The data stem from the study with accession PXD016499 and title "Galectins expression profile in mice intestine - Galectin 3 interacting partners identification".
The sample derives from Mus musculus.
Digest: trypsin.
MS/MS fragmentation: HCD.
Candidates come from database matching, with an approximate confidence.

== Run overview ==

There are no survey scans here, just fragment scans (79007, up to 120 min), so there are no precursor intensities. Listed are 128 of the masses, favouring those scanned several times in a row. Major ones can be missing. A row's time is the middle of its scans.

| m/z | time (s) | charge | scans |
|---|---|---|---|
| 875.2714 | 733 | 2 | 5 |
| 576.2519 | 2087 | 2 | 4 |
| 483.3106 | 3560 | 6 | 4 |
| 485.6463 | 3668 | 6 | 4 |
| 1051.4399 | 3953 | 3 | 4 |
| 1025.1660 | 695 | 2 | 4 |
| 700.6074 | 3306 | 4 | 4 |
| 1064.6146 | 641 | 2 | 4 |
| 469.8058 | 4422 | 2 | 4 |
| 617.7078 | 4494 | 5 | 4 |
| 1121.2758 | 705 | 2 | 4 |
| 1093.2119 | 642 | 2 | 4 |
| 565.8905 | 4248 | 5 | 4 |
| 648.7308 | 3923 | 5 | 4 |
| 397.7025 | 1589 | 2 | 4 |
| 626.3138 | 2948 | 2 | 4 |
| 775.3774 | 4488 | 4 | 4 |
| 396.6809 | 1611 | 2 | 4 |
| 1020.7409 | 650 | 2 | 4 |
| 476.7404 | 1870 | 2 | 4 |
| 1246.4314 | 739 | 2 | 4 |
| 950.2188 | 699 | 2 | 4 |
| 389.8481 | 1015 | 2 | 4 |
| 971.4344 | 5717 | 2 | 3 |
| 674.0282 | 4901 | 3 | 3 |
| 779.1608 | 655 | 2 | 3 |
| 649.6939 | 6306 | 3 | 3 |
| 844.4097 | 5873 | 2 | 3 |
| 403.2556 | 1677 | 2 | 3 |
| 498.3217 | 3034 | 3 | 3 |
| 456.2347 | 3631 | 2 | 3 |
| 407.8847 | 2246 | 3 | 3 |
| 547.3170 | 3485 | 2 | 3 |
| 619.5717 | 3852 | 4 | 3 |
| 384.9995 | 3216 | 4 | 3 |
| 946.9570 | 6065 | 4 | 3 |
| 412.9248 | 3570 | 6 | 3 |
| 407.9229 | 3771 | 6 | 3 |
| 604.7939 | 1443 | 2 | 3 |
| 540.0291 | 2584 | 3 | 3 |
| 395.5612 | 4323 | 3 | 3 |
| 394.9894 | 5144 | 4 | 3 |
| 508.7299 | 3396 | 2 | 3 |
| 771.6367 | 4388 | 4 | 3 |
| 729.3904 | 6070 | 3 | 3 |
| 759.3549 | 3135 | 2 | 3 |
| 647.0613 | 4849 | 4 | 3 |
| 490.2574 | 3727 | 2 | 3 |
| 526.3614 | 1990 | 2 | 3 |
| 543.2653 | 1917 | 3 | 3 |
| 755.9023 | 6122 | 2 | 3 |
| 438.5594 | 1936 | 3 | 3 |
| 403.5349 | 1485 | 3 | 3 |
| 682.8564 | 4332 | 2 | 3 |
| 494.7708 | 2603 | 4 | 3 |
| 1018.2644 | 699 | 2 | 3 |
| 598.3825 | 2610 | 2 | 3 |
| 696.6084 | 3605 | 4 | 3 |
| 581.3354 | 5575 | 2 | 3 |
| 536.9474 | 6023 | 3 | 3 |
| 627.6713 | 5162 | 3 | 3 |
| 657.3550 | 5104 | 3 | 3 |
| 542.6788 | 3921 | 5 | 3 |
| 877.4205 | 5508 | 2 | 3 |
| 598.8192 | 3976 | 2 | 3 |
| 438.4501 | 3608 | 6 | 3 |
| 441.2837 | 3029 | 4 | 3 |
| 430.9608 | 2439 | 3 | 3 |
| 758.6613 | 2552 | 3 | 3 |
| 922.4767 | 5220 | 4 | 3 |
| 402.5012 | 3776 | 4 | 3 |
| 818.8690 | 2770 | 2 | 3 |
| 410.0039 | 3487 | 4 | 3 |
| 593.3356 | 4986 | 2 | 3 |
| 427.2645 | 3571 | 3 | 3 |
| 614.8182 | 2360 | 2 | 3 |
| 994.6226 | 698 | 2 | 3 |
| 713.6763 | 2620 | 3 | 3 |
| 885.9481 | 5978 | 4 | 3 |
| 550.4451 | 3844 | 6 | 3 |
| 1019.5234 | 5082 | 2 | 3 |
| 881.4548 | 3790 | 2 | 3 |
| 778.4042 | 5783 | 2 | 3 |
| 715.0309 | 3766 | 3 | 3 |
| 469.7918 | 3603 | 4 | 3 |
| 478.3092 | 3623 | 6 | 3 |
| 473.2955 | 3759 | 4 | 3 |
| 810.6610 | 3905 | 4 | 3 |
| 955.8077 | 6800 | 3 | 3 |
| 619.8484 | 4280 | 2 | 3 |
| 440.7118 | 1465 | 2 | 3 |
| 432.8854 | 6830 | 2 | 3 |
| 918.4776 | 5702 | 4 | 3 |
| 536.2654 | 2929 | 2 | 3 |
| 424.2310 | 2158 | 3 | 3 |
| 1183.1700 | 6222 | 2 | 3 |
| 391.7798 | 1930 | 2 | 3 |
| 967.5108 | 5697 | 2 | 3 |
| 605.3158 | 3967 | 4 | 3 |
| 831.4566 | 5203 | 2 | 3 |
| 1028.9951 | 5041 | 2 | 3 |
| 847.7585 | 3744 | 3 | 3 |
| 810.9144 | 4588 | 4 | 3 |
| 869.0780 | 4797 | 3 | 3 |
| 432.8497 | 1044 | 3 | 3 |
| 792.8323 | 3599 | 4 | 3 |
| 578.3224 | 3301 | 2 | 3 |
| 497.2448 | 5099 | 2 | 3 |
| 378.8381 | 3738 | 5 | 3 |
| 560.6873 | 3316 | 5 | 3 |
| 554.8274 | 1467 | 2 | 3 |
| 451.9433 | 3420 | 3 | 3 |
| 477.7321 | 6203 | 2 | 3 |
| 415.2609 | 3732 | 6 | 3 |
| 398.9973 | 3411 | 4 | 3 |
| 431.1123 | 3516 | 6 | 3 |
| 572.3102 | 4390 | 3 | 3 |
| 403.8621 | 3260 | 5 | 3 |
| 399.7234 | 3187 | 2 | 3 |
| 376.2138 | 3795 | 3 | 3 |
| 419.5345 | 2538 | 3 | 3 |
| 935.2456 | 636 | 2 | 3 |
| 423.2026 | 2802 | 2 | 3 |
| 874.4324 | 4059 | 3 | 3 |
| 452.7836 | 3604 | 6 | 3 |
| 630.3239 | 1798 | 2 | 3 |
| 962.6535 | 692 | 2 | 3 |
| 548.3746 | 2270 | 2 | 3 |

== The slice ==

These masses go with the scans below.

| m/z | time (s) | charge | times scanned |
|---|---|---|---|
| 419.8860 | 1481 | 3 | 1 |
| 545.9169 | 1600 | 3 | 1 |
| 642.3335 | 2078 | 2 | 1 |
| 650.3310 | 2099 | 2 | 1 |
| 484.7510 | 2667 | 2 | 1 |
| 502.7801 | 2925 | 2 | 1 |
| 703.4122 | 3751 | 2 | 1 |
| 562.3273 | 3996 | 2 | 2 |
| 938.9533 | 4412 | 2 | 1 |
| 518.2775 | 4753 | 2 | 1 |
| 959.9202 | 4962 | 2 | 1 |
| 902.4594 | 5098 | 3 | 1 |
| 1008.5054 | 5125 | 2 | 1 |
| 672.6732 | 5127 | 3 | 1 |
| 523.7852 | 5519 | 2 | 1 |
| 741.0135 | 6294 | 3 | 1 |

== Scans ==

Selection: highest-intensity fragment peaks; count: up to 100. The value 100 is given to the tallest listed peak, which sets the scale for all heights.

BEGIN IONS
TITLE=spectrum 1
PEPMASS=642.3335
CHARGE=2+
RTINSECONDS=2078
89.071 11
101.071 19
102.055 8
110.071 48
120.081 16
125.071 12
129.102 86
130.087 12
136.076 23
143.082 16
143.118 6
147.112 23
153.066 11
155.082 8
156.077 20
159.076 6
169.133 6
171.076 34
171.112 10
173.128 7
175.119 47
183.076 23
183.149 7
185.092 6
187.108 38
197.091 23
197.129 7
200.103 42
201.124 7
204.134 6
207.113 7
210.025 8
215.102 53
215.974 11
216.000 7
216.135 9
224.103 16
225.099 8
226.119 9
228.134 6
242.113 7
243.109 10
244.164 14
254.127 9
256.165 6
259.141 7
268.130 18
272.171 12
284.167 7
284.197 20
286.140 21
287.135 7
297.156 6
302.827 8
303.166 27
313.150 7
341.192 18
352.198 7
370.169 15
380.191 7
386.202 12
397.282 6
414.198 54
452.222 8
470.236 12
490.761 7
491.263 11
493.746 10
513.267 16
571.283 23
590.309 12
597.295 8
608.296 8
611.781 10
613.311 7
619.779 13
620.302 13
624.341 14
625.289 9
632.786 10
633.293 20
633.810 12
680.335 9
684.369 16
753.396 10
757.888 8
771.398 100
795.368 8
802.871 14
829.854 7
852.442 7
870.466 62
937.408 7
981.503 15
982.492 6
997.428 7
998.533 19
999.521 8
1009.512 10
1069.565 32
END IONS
Possible peptides:
#1 [Delta:H(2)C(2)]-TSAQVSLTEGHK 85%
#2 another sequence or form 15%
Fragment ions:
y1	147.112
y2	284.167
y3	341.192
y4	470.236
y5	571.283
y6	684.369
y7	771.398
y7 2+	386.202
y8	870.466
y9	998.533
y10	1069.565
b2	215.102
b3	286.140
b4	414.198
b5	513.267
y1-H2O	129.102
y1-NH3	130.087
y4-H2O	452.222
y7-H2O	753.396
y8-H2O	852.442
y9-NH3	981.503
y9-H2O 2+	490.761
b2-H2O	197.091
b3-H2O	268.130
b10-H2O	982.492
a2	187.108
precursor-NH3 2+	633.810
internal SA	159.076
internal SL-CO	173.128
internal AQ	200.103
internal SL	201.124
internal QV	228.134
internal SAQ	287.135
Imm-Q	101.071
Imm-E	102.055
Imm-H	110.071

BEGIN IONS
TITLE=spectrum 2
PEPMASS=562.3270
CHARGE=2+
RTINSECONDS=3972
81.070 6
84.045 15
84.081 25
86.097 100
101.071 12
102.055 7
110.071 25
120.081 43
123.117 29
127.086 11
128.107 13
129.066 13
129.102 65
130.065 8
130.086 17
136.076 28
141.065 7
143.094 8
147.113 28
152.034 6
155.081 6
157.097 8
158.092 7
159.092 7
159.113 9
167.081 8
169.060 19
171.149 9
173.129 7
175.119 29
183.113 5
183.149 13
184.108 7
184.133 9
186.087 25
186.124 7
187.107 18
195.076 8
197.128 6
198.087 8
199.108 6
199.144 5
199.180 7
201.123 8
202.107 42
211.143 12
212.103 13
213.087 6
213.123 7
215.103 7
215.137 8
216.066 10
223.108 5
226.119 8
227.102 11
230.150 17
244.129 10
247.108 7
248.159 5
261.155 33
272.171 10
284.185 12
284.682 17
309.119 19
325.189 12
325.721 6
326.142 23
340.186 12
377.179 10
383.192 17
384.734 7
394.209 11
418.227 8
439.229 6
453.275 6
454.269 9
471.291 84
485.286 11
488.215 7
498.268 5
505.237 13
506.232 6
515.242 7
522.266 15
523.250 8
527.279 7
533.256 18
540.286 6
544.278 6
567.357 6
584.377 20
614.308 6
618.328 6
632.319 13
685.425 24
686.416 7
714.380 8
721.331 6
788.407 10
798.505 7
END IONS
Possible peptides:
#1 [Delta:H(2)C(2)]-QGNLTLPLNK 90%
Fragment ions:
y1	147.113
y2	261.155
y4	471.291
y5	584.377
y6	685.425
y7	798.505
y9 2+	485.286
b1	155.081
b2	212.103
b3	326.142
b4	439.229
y1-H2O	129.102
y1-NH3	130.086
y2-NH3	244.129
y4-NH3	454.269
b2-NH3	195.076
b3-NH3	309.119
b5-H2O	522.266
b5-NH3	523.250
a1	127.086
a2	184.108
internal PLN	325.189
Imm-Q-NH3	84.045
Imm-K-NH3	84.081
Imm-L/I	86.097
Imm-Q	101.071

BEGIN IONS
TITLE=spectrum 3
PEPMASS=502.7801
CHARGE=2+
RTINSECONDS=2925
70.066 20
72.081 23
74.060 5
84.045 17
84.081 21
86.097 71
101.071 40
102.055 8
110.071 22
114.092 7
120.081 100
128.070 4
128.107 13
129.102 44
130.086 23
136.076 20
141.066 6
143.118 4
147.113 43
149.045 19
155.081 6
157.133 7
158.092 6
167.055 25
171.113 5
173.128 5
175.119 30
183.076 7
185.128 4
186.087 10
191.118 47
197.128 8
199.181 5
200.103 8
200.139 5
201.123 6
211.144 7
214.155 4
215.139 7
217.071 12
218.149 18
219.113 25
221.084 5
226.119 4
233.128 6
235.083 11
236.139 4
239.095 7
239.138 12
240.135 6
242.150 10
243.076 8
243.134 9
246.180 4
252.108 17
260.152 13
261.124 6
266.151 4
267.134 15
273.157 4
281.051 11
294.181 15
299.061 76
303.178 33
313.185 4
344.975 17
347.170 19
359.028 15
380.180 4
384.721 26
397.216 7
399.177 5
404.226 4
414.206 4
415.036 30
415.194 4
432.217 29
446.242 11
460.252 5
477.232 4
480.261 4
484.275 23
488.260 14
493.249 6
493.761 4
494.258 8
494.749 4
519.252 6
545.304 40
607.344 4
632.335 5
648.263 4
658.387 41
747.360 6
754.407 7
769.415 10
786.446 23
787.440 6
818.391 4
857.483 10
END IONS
Possible peptides:
#1 FAQLIEQR 99%
Fragment ions:
y1	175.119
y2	303.178
y3	432.217
y4	545.304
y4 2+	273.157
y5	658.387
y6	786.446
y7	857.483
b2	219.113
b3	347.170
b4	460.252
y1-NH3	158.092
y3-H2O	414.206
y3-NH3	415.194
y6-NH3	769.415
y6-H2O 2+	384.721
a2	191.118
internal AQL	313.185
internal QLIE	484.275
Imm-E-H2O	84.045
Imm-L/I	86.097
Imm-Q	101.071
Imm-E	102.055
Imm-F	120.081

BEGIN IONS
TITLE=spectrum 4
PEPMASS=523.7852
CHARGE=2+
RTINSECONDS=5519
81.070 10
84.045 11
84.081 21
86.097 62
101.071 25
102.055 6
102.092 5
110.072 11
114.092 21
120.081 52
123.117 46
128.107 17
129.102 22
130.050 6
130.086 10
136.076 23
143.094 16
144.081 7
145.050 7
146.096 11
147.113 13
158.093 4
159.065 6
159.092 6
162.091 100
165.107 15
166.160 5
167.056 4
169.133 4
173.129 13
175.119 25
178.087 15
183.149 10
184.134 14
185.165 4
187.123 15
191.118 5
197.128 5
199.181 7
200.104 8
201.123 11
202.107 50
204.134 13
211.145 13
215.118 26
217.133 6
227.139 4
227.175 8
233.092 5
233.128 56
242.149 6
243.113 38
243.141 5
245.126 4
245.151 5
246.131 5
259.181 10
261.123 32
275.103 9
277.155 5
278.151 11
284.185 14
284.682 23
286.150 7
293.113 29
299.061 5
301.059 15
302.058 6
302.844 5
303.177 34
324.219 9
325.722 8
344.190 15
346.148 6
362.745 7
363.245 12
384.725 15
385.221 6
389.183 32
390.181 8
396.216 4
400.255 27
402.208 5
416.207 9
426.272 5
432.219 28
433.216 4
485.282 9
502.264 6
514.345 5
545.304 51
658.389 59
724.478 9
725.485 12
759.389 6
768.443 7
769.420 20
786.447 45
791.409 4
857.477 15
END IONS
Against scan 3, the neutral mass is about 42.01 Da heavier. The peaks in common include scan 3's y1, y2, y3, y4, y5, y6 and y7. Moved by the same mass: that scan's b2 to 261.123, b3 to 389.183, b4 to 502.264.
Possible peptides:
#1 [Acetyl]-FAQLIEQR 85%
#2 another sequence or form 15%
Fragment ions:
y1	175.119
y2	303.177
y3	432.219
y4	545.304
y5	658.389
y6	786.447
y7	857.477
b2	261.123
b3	389.183
b4	502.264
y1-NH3	158.093
y2-NH3	286.150
y6-H2O	768.443
y6-NH3	769.420
y6-H2O 2+	384.725
b2-H2O	243.113
a1	162.091
a2	233.128
internal LI-CO	199.181
internal AQ	200.104
internal LI	227.175
internal QL	242.149
internal AQLI	426.272
Imm-E-H2O	84.045
Imm-L/I	86.097
Imm-Q	101.071
Imm-E	102.055
Imm-F	120.081

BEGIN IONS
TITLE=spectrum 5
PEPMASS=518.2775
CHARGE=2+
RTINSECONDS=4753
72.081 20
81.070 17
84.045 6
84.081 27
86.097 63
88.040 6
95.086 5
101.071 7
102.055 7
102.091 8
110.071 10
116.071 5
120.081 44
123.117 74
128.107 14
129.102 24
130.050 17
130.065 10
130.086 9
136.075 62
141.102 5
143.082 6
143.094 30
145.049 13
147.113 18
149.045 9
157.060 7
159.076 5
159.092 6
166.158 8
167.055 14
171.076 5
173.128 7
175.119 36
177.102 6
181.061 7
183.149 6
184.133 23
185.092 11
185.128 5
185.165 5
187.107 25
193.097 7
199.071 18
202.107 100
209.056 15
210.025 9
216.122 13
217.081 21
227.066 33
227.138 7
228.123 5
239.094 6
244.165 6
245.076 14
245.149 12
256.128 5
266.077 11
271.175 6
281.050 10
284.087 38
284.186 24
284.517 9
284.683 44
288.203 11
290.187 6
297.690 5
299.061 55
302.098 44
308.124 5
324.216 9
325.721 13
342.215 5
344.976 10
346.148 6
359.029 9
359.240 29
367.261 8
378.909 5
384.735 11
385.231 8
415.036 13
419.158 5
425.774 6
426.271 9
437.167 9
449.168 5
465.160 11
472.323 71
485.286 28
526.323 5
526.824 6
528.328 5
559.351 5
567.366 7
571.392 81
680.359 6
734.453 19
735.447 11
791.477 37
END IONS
Possible peptides:
#1 [Acetyl]-DSGYVIALR 85%
#2 another sequence or form 15%
Fragment ions:
y1	175.119
y2	288.203
y3	359.240
y4	472.323
y5	571.392
y6	734.453
y7	791.477
b2	245.076
b3	302.098
b4	465.160
y2-NH3	271.175
y3-NH3	342.215
b2-H2O	227.066
b3-H2O	284.087
a1	130.050
a2	217.081
a4	437.167
internal SGY	308.124
Imm-V	72.081
Imm-L/I	86.097
Imm-D	88.040
Imm-Y	136.075

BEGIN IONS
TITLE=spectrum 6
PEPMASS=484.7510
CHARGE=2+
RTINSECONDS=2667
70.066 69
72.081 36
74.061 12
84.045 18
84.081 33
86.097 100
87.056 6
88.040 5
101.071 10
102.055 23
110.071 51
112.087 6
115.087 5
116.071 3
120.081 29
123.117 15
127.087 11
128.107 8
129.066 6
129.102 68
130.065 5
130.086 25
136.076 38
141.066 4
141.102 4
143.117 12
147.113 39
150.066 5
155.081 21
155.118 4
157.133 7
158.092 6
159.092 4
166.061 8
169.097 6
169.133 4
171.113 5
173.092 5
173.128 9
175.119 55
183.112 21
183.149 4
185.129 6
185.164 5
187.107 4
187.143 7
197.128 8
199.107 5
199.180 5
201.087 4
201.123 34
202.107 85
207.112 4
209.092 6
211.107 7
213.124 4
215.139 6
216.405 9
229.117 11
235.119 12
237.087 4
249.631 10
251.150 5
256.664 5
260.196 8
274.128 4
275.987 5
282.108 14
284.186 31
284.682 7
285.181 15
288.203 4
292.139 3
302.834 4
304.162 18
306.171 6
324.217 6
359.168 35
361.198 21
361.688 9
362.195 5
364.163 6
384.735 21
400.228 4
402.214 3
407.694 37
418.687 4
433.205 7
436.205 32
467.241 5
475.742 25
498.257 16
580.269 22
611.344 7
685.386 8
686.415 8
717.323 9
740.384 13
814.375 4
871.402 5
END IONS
Possible peptides:
#1 EVELHWR 65%
#2 another sequence or form 35%
Fragment ions:
y1	175.119
y2	361.198
y3	498.257
y4	611.344
y4 2+	306.171
y5	740.384
b2	229.117
y1-NH3	158.092
y5-H2O 2+	361.688
b2-H2O	211.107
a1	102.055
a2	201.123
precursor-H2O 2+	475.742
Imm-V	72.081
Imm-E-H2O	84.045
Imm-L/I	86.097
Imm-H	110.071
Imm-R-NH3	112.087
Imm-W	159.092

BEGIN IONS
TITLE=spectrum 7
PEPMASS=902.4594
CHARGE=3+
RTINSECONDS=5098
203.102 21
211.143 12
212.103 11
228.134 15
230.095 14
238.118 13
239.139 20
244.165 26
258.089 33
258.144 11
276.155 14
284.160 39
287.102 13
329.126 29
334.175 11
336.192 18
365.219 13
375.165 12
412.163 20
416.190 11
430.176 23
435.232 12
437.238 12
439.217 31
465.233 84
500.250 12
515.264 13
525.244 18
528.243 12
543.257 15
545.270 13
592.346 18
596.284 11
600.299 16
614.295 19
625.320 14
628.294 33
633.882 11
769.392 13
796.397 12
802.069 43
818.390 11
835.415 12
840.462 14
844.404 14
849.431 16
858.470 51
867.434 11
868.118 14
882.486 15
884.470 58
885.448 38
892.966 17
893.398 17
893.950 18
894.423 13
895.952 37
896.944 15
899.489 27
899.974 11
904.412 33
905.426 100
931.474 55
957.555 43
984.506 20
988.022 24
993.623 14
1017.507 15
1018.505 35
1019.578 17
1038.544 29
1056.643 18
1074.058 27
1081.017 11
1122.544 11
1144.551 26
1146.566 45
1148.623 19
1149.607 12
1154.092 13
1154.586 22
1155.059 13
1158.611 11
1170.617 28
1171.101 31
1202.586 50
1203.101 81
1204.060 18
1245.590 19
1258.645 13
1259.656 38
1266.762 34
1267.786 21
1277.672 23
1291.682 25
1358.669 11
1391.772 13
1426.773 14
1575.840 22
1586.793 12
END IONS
Possible peptides:
#1 TTVPC[Carbamidomethyl]ATIAGFC[Carbamidomethyl]C[Carbamidomethyl]PLVVTM[Oxidation]RPIPK 99%
Fragment ions:
y2	244.165
y7	858.470
y8	957.555
y9	1056.643
y11	1266.762
y11 2+	633.882
y12	1426.773
y13	1586.793
y14 2+	867.434
y15 2+	895.952
y16 2+	931.474
y17 2+	988.022
y18 2+	1038.544
y19 2+	1074.058
y20 2+	1154.092
y21 2+	1202.586
y21 3+	802.069
b2	203.102
y7-H2O	840.462
b3-H2O	284.160
internal PC[Carbamidomethyl]A	329.126
internal PC[Carbamidomethyl]AT	430.176
internal PC[Carbamidomethyl]ATI	543.257
internal PC[Carbamidomethyl]ATIA	614.295
y20 2+ iso1	1154.586

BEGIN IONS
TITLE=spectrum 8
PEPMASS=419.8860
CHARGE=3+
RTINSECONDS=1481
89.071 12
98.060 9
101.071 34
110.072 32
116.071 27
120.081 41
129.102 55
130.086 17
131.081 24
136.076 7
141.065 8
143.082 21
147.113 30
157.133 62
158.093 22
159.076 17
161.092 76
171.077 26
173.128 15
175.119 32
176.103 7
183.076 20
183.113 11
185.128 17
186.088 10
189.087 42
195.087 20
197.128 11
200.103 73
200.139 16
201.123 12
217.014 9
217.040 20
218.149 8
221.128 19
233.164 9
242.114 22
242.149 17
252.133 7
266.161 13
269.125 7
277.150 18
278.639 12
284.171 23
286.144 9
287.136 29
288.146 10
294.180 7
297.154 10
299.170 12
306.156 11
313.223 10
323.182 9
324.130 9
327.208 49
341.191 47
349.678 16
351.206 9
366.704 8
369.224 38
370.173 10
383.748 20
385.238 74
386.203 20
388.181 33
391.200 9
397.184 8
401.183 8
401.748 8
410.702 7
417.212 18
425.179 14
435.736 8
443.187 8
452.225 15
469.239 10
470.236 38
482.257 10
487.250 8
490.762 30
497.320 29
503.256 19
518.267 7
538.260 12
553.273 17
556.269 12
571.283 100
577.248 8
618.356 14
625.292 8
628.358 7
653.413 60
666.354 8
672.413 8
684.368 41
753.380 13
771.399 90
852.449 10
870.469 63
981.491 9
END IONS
Relative to scan 1, the neutral mass is about 26.02 Da lighter. Shared peaks include scan 1's y2, y3, y4, y5, y6, y7, y7 2+ and y8. Shifted by that mass: that scan's b2 to 189.087, b4 to 388.181, b5 to 487.250.
Possible peptides:
#1 TSAQVSLTEGHK 99%
Fragment ions:
y1	147.113
y2	284.171
y3	341.191
y4	470.236
y5	571.283
y5 2+	286.144
y6	684.368
y7	771.399
y7 2+	386.203
y8	870.469
y8 2+	435.736
b2	189.087
b4	388.181
b5	487.250
b11 2+	556.269
y1-H2O	129.102
y1-NH3	130.086
y2-H2O	266.161
y3-H2O	323.182
y4-H2O	452.225
y5-H2O	553.273
y6-H2O	666.354
y7-H2O	753.380
y8-H2O	852.449
y9-NH3	981.491
y9-H2O 2+	490.762
b2-H2O	171.077
b3-H2O	242.114
b4-H2O	370.173
b5-H2O	469.239
a2	161.092
internal SAQ-H2O	269.125
internal SAQ	287.136
internal AQV	299.170
internal EGH	324.130
internal TEGH	425.179
Imm-Q	101.071
Imm-H	110.072

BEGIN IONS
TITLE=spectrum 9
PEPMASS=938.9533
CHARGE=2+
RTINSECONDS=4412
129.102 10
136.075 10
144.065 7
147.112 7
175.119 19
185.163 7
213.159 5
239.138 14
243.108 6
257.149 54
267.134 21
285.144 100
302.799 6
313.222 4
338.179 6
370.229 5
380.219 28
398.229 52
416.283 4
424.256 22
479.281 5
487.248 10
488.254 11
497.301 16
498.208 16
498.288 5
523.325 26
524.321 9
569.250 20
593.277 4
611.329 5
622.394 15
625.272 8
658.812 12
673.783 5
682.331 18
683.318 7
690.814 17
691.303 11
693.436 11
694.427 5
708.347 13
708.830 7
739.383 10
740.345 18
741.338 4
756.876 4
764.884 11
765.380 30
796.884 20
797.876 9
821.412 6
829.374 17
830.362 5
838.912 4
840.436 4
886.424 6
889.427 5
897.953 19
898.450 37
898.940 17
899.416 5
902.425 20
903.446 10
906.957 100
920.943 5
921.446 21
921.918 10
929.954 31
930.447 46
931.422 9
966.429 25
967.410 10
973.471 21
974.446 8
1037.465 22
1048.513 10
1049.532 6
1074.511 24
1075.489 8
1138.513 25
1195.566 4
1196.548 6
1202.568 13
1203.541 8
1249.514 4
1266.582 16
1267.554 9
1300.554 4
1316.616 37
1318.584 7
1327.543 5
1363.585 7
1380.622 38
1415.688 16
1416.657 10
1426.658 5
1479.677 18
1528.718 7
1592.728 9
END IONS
Possible peptides:
#1 [Acetyl]-EILVNQTAHM[Oxidation]LAC[Carbamidomethyl]YR 70%
#2 another sequence or form 30%
Fragment ions:
y1	175.119
y2	338.179
y3	498.208
y4	569.250
y5	682.331
y6	829.374
y7	966.429
y8	1037.465
y9	1138.513
y10	1266.582
y11	1380.622
y11 2+	690.814
y12	1479.677
y12 2+	740.345
y13 2+	796.884
b2	285.144
b3	398.229
b4	497.301
b5	611.329
b7	840.436
b10	1195.566
y7-CH4SO	902.425
y8-CH4SO	973.471
y9-CH4SO	1074.511
y10-CH4SO	1202.568
y10-NH3 2+	625.272
y11-CH4SO	1316.616
y11-NH3	1363.585
y11-CH4SO 2+	658.812
y12-CH4SO	1415.688
y12-CH4SO 2+	708.347
y13-CH4SO 2+	764.884
b2-H2O	267.134
b3-H2O	380.219
b4-H2O	479.281
a1	144.065
a2	257.149
a3	370.229
precursor-CH4SO 2+	906.957
precursor-H2O 2+	929.954
precursor-NH3 2+	930.447
internal LV-CO	185.163
internal LV	213.159
internal NQ	243.108
Imm-Y	136.075

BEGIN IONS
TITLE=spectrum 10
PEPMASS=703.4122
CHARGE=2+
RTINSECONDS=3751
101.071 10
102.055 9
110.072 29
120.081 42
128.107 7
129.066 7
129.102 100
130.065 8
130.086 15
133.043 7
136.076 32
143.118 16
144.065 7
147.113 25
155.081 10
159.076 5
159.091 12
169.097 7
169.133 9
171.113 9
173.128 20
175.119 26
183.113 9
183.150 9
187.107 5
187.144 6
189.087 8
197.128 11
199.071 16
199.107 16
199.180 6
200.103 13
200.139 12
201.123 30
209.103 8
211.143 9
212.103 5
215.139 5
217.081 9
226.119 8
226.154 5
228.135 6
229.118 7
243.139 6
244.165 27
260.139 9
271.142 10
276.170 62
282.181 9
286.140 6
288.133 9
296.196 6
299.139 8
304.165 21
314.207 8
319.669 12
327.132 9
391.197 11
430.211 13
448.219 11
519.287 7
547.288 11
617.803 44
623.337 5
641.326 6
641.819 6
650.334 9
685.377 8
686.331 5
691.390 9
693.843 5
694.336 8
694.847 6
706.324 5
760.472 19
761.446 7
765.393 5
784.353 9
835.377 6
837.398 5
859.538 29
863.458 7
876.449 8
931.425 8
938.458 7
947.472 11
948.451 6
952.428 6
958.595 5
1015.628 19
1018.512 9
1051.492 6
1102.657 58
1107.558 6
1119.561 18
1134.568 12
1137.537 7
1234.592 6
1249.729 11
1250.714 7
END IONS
Possible peptides:
#1 [Carbamidomethyl]-VFSGVVSTGLKVR 80%
#2 another sequence or form 20%
Fragment ions:
y1	175.119
y7	760.472
y8	859.538
y9	958.595
y10	1015.628
y11	1102.657
y12	1249.729
b2	304.165
b3	391.197
b4	448.219
b5	547.288
b4-H2O	430.211
a1	129.102
a2	276.170
Imm-F	120.081

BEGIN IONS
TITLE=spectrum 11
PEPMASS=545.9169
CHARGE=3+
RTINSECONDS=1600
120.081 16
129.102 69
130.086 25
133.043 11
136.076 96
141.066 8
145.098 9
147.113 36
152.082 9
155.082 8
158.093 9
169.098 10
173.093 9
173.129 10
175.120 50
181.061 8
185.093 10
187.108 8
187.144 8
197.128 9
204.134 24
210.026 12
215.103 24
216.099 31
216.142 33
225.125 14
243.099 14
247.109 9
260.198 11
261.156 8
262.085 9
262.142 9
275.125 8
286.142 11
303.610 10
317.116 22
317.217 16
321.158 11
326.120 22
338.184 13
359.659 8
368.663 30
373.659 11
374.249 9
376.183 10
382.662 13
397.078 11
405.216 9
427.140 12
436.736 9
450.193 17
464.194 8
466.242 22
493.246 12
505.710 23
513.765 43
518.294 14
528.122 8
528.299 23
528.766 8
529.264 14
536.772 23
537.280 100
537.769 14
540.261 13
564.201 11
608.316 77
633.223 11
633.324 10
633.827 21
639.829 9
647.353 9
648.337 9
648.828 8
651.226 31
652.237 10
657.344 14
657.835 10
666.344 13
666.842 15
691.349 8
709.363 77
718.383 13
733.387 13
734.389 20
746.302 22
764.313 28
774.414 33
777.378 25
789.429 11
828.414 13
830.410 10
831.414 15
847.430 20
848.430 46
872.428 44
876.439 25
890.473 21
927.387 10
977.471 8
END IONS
Possible peptides:
#1 C[Carbamidomethyl]EHHSLYTAAQYR 99%
Fragment ions:
y1	175.120
y2	338.184
y3	466.242
y4	537.280
y5	608.316
y6	709.363
y7	872.428
y9 2+	536.772
b3	427.140
b4	564.201
b5	651.226
b5 2+	326.120
b6	764.313
b6 2+	382.662
b7	927.387
b7 2+	464.194
y1-NH3	158.093
y2-NH3	321.158
y6-H2O	691.349
b5-H2O	633.223
b5-H2O 2+	317.116
b6-H2O	746.302
b6-H2O 2+	373.659
b8-H2O 2+	505.710
a1	133.043
a2	262.085
internal TA-CO	145.098
internal TA-H2O	155.082
internal TA	173.093
internal HH	275.125
Imm-Y	136.076

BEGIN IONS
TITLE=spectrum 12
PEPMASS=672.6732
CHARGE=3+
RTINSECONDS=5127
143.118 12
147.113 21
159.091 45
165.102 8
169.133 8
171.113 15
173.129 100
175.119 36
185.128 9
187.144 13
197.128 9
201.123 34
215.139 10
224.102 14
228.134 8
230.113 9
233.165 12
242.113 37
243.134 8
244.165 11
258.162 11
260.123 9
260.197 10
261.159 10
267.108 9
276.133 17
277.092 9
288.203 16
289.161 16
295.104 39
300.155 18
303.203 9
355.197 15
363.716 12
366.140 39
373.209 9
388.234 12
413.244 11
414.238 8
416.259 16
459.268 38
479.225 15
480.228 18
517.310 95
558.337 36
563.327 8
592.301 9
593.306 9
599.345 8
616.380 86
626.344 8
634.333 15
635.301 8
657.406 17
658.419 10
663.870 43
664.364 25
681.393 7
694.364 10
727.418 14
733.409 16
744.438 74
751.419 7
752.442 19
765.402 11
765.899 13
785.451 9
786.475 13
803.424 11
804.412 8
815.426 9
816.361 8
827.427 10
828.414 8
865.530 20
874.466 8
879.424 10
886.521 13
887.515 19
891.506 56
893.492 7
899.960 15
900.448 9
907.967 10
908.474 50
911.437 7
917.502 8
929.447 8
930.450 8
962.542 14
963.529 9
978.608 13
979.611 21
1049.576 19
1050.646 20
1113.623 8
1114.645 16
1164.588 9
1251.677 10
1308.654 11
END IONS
Possible peptides:
#1 ASTIFSTGSDSAFQVTQIR 99%
Fragment ions:
y1	175.119
y2	288.203
y3	416.259
y4	517.310
y5	616.380
y6	744.438
y7	891.506
y8	962.542
y9	1049.576
y12	1308.654
b3	260.123
b4	373.209
y5-NH3	599.345
y6-H2O 2+	363.716
b3-H2O	242.113
b4-H2O	355.197
Probably co-isolated: TVWVDYHNITQVVAVGGR, charge 3, m/z 672.02; its peaks: b2 201.123, y3 289.161, y4 388.234, y5 459.268, y6 558.337, y7 657.406

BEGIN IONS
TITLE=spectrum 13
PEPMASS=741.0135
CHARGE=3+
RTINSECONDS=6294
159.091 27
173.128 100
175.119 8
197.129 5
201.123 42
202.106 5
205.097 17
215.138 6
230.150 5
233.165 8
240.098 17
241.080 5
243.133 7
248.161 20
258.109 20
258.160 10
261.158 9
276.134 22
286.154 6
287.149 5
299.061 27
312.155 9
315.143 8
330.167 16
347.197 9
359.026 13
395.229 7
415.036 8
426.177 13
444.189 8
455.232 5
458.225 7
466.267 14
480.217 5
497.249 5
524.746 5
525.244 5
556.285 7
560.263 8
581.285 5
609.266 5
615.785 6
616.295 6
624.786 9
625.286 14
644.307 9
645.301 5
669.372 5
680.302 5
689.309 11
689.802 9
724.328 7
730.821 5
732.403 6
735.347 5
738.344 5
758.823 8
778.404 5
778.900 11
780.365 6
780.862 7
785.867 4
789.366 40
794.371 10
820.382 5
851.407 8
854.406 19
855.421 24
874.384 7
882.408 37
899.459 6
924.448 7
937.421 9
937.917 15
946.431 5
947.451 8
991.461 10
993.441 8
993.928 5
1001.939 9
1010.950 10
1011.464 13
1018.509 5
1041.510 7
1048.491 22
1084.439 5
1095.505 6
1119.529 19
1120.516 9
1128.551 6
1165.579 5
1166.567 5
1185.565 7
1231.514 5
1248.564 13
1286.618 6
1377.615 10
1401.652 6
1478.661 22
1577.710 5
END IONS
Possible peptides:
#1 SLEQWVTEEAGHLC[Carbamidomethyl]DAFTK 99%
Fragment ions:
y2	248.161
y3	395.229
y4	466.267
y5	581.285
y7	854.406
y8	991.461
y9	1048.491
y9 2+	524.746
y10	1119.529
y10 2+	560.263
y11	1248.564
y11 2+	624.786
y12	1377.615
y12 2+	689.309
y13	1478.661
y14	1577.710
y14 2+	789.366
y15 2+	882.408
y16 2+	946.431
y17 2+	1010.950
b2	201.123
b3	330.167
b4	458.225
b5	644.307
y2-H2O	230.150
y11-H2O 2+	615.785
y12-H2O 2+	680.302
y13-H2O 2+	730.821
y14-H2O 2+	780.365
y14-NH3 2+	780.862
y16-H2O 2+	937.421
y16-NH3 2+	937.917
y17-H2O 2+	1001.939
b3-H2O	312.155
a2	173.128
precursor-NH3 3+	735.347
internal LE-CO	215.138
internal EQ-H2O	240.098
internal LE	243.133
internal EQ	258.109
internal WV-CO	258.160
internal WV	286.154
internal QW-CO	287.149
internal QW	315.143
internal EQW-H2O	426.177
internal EQW	444.189
Imm-W	159.091
y9 2+ iso1	525.244

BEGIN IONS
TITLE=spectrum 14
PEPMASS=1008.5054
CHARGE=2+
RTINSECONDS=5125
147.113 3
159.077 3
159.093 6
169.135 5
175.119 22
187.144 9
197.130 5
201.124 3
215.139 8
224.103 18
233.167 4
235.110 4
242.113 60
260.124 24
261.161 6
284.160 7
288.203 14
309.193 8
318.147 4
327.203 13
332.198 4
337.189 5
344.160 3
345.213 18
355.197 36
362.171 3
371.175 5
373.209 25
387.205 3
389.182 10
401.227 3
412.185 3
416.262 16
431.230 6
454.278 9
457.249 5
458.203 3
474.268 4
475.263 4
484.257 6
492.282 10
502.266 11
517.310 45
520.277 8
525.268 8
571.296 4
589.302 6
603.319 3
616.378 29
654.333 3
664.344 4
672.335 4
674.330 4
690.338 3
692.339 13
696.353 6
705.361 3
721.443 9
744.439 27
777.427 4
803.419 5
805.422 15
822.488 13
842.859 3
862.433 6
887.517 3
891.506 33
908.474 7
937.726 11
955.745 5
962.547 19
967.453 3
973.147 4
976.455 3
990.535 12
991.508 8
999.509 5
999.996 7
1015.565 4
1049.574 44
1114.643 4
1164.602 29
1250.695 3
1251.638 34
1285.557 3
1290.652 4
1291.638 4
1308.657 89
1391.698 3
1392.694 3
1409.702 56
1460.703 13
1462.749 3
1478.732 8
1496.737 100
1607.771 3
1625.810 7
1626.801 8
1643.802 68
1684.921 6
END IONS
Same neutral mass as scan 12, at another charge and at about the same time. Shared peaks include scan 12's y3, y4, y5, y6, y7, y8, y9 and y12.
Possible peptides:
#1 ASTIFSTGSDSAFQVTQIR 99%
Fragment ions:
y1	175.119
y2	288.203
y3	416.262
y4	517.310
y5	616.378
y6	744.439
y7	891.506
y8	962.547
y9	1049.574
y10	1164.602
y11	1251.638
y12	1308.657
y13	1409.702
y13 2+	705.361
y14	1496.737
y15	1643.802
b2	159.077
b3	260.124
b4	373.209
b5	520.277
y12-H2O	1290.652
y12-NH3	1291.638
y13-H2O	1391.698
y13-H2O 2+	696.353
y14-H2O	1478.732
b3-H2O	242.113
b4-H2O	355.197
b5-H2O	502.266
b6-H2O	589.302
a4	345.213
a5	492.282
precursor-H2O 2+	999.509
precursor-NH3 2+	999.996
internal TI-CO	187.144
internal TI-H2O	197.130
internal VT	201.124
internal TI	215.139
internal IF-CO	233.167
internal FS	235.110
internal IF	261.161
y13-H2O iso1	1392.694

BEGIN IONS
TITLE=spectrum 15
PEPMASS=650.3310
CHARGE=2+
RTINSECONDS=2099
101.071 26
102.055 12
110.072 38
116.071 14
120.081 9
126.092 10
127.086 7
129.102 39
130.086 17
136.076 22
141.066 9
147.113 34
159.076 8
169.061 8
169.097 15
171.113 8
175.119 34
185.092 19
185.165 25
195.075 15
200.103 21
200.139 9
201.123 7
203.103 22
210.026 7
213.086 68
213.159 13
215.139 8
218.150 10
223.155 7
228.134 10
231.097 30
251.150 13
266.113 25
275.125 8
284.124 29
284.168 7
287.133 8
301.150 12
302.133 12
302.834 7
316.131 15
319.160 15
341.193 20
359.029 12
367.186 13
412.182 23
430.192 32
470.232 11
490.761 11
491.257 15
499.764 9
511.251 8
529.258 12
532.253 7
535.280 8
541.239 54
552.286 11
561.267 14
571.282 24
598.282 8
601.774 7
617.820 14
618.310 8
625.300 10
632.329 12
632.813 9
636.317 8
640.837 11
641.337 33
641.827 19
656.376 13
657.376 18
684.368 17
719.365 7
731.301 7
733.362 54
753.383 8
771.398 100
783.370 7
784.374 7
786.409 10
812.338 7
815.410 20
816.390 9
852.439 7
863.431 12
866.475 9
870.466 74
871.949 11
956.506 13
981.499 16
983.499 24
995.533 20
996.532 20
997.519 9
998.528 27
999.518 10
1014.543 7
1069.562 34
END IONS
Against scan 8, the neutral mass is about 42.01 Da heavier. Recurring here: scan 8's y1, y2, y3, y4, y5, y6, y7 and y8. Shifted by that mass: that scan's b2 to 231.097, b4 to 430.192, b5 to 529.258.
Possible peptides:
#1 [Acetyl]-TSAQVSLTEGHK 75%
#2 another sequence or form 25%
Fragment ions:
y1	147.113
y2	284.168
y3	341.193
y4	470.232
y5	571.282
y6	684.368
y7	771.398
y8	870.466
y9	998.528
y9 2+	499.764
y10	1069.562
y10 2+	535.280
b2	231.097
b3	302.133
b4	430.192
b5	529.258
y1-H2O	129.102
y1-NH3	130.086
y7-H2O	753.383
y9-NH3	981.499
y9-H2O 2+	490.761
y9-NH3 2+	491.257
b2-H2O	213.086
b3-H2O	284.124
b4-H2O	412.182
b5-H2O	511.251
b6-H2O	598.282
a1	116.071
a2	203.103
precursor-NH3 2+	641.827
internal SA-H2O	141.066
internal SA	159.076
internal AQ	200.103
internal QV-CO	200.139
internal SL	201.123
internal LT	215.139
internal QV	228.134
internal SAQ	287.133
Imm-Q	101.071
Imm-E	102.055
Imm-H	110.072

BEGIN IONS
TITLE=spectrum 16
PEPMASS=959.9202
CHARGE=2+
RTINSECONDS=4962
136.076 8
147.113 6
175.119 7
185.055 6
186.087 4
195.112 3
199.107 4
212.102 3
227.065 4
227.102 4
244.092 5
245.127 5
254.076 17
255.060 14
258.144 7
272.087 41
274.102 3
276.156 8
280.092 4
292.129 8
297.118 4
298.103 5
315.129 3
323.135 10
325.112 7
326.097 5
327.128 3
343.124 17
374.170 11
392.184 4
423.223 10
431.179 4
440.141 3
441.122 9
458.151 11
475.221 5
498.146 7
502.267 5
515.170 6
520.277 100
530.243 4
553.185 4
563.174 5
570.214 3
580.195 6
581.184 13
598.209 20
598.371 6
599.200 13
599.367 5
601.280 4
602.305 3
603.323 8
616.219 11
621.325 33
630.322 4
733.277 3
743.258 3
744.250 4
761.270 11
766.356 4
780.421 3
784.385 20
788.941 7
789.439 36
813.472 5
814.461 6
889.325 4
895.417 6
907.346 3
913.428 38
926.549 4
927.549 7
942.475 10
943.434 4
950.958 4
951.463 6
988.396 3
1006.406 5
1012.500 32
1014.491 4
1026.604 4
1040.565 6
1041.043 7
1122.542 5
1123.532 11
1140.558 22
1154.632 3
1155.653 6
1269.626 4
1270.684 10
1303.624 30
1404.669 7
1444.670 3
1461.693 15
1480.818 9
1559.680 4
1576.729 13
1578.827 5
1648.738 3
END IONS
Possible peptides:
#1 [Acetyl]-DNADGTYQVEYTPFEK 25%
#2 another sequence or form 75%
Fragment ions:
y1	147.113
y2	276.156
y3	423.223
y4	520.277
y5	621.325
y6	784.385
y7	913.428
y8	1012.500
y9	1140.558
y10	1303.624
y11	1404.669
y12	1461.693
y13	1576.729
b2	272.087
b3	343.124
b4	458.151
b5	515.170
b6	616.219
b8	907.346
b9	1006.406
y2-H2O	258.144
y4-H2O	502.267
y7-H2O	895.417
y9-H2O	1122.542
y9-NH3	1123.532
y12-NH3	1444.670
y13-NH3	1559.680
b2-H2O	254.076
b2-NH3	255.060
b3-H2O	325.112
b3-NH3	326.097
b4-H2O	440.141
b4-NH3	441.122
b5-NH3	498.146
b6-H2O	598.209
b6-NH3	599.200
b7-H2O	761.270
b8-H2O	889.325
b9-H2O	988.396
a2	244.092
a3	315.129
internal NA	186.087
internal TP	199.107
internal PF	245.127
internal DGT	274.102
internal YQ	292.129
internal PFE	374.170
internal VEY	392.184
internal TPFE	475.221
Imm-Y	136.076

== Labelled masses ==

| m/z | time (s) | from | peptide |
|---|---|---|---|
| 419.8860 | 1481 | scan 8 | TSAQVSLTEGHK |
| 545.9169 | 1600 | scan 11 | C[Carbamidomethyl]EHHSLYTAAQYR |
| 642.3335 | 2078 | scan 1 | [Delta:H(2)C(2)]-TSAQVSLTEGHK |
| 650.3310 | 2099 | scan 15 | [Acetyl]-TSAQVSLTEGHK (uncertain) |
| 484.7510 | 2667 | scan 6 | EVELHWR (uncertain) |
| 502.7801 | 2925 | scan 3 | FAQLIEQR |
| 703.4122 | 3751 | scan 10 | [Carbamidomethyl]-VFSGVVSTGLKVR (uncertain) |
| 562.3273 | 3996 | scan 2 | [Delta:H(2)C(2)]-QGNLTLPLNK |
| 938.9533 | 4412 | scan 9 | [Acetyl]-EILVNQTAHM[Oxidation]LAC[Carbamidomethyl]YR (uncertain) |
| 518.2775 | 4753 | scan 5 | [Acetyl]-DSGYVIALR |
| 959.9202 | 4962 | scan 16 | [Acetyl]-DNADGTYQVEYTPFEK (only a guess) |
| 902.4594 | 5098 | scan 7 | TTVPC[Carbamidomethyl]ATIAGFC[Carbamidomethyl]C[Carbamidomethyl]PLVVTM[Oxidation]RPIPK |
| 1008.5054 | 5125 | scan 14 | ASTIFSTGSDSAFQVTQIR |
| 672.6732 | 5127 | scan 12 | ASTIFSTGSDSAFQVTQIR |
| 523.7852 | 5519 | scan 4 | [Acetyl]-FAQLIEQR |
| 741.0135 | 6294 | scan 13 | SLEQWVTEEAGHLC[Carbamidomethyl]DAFTK |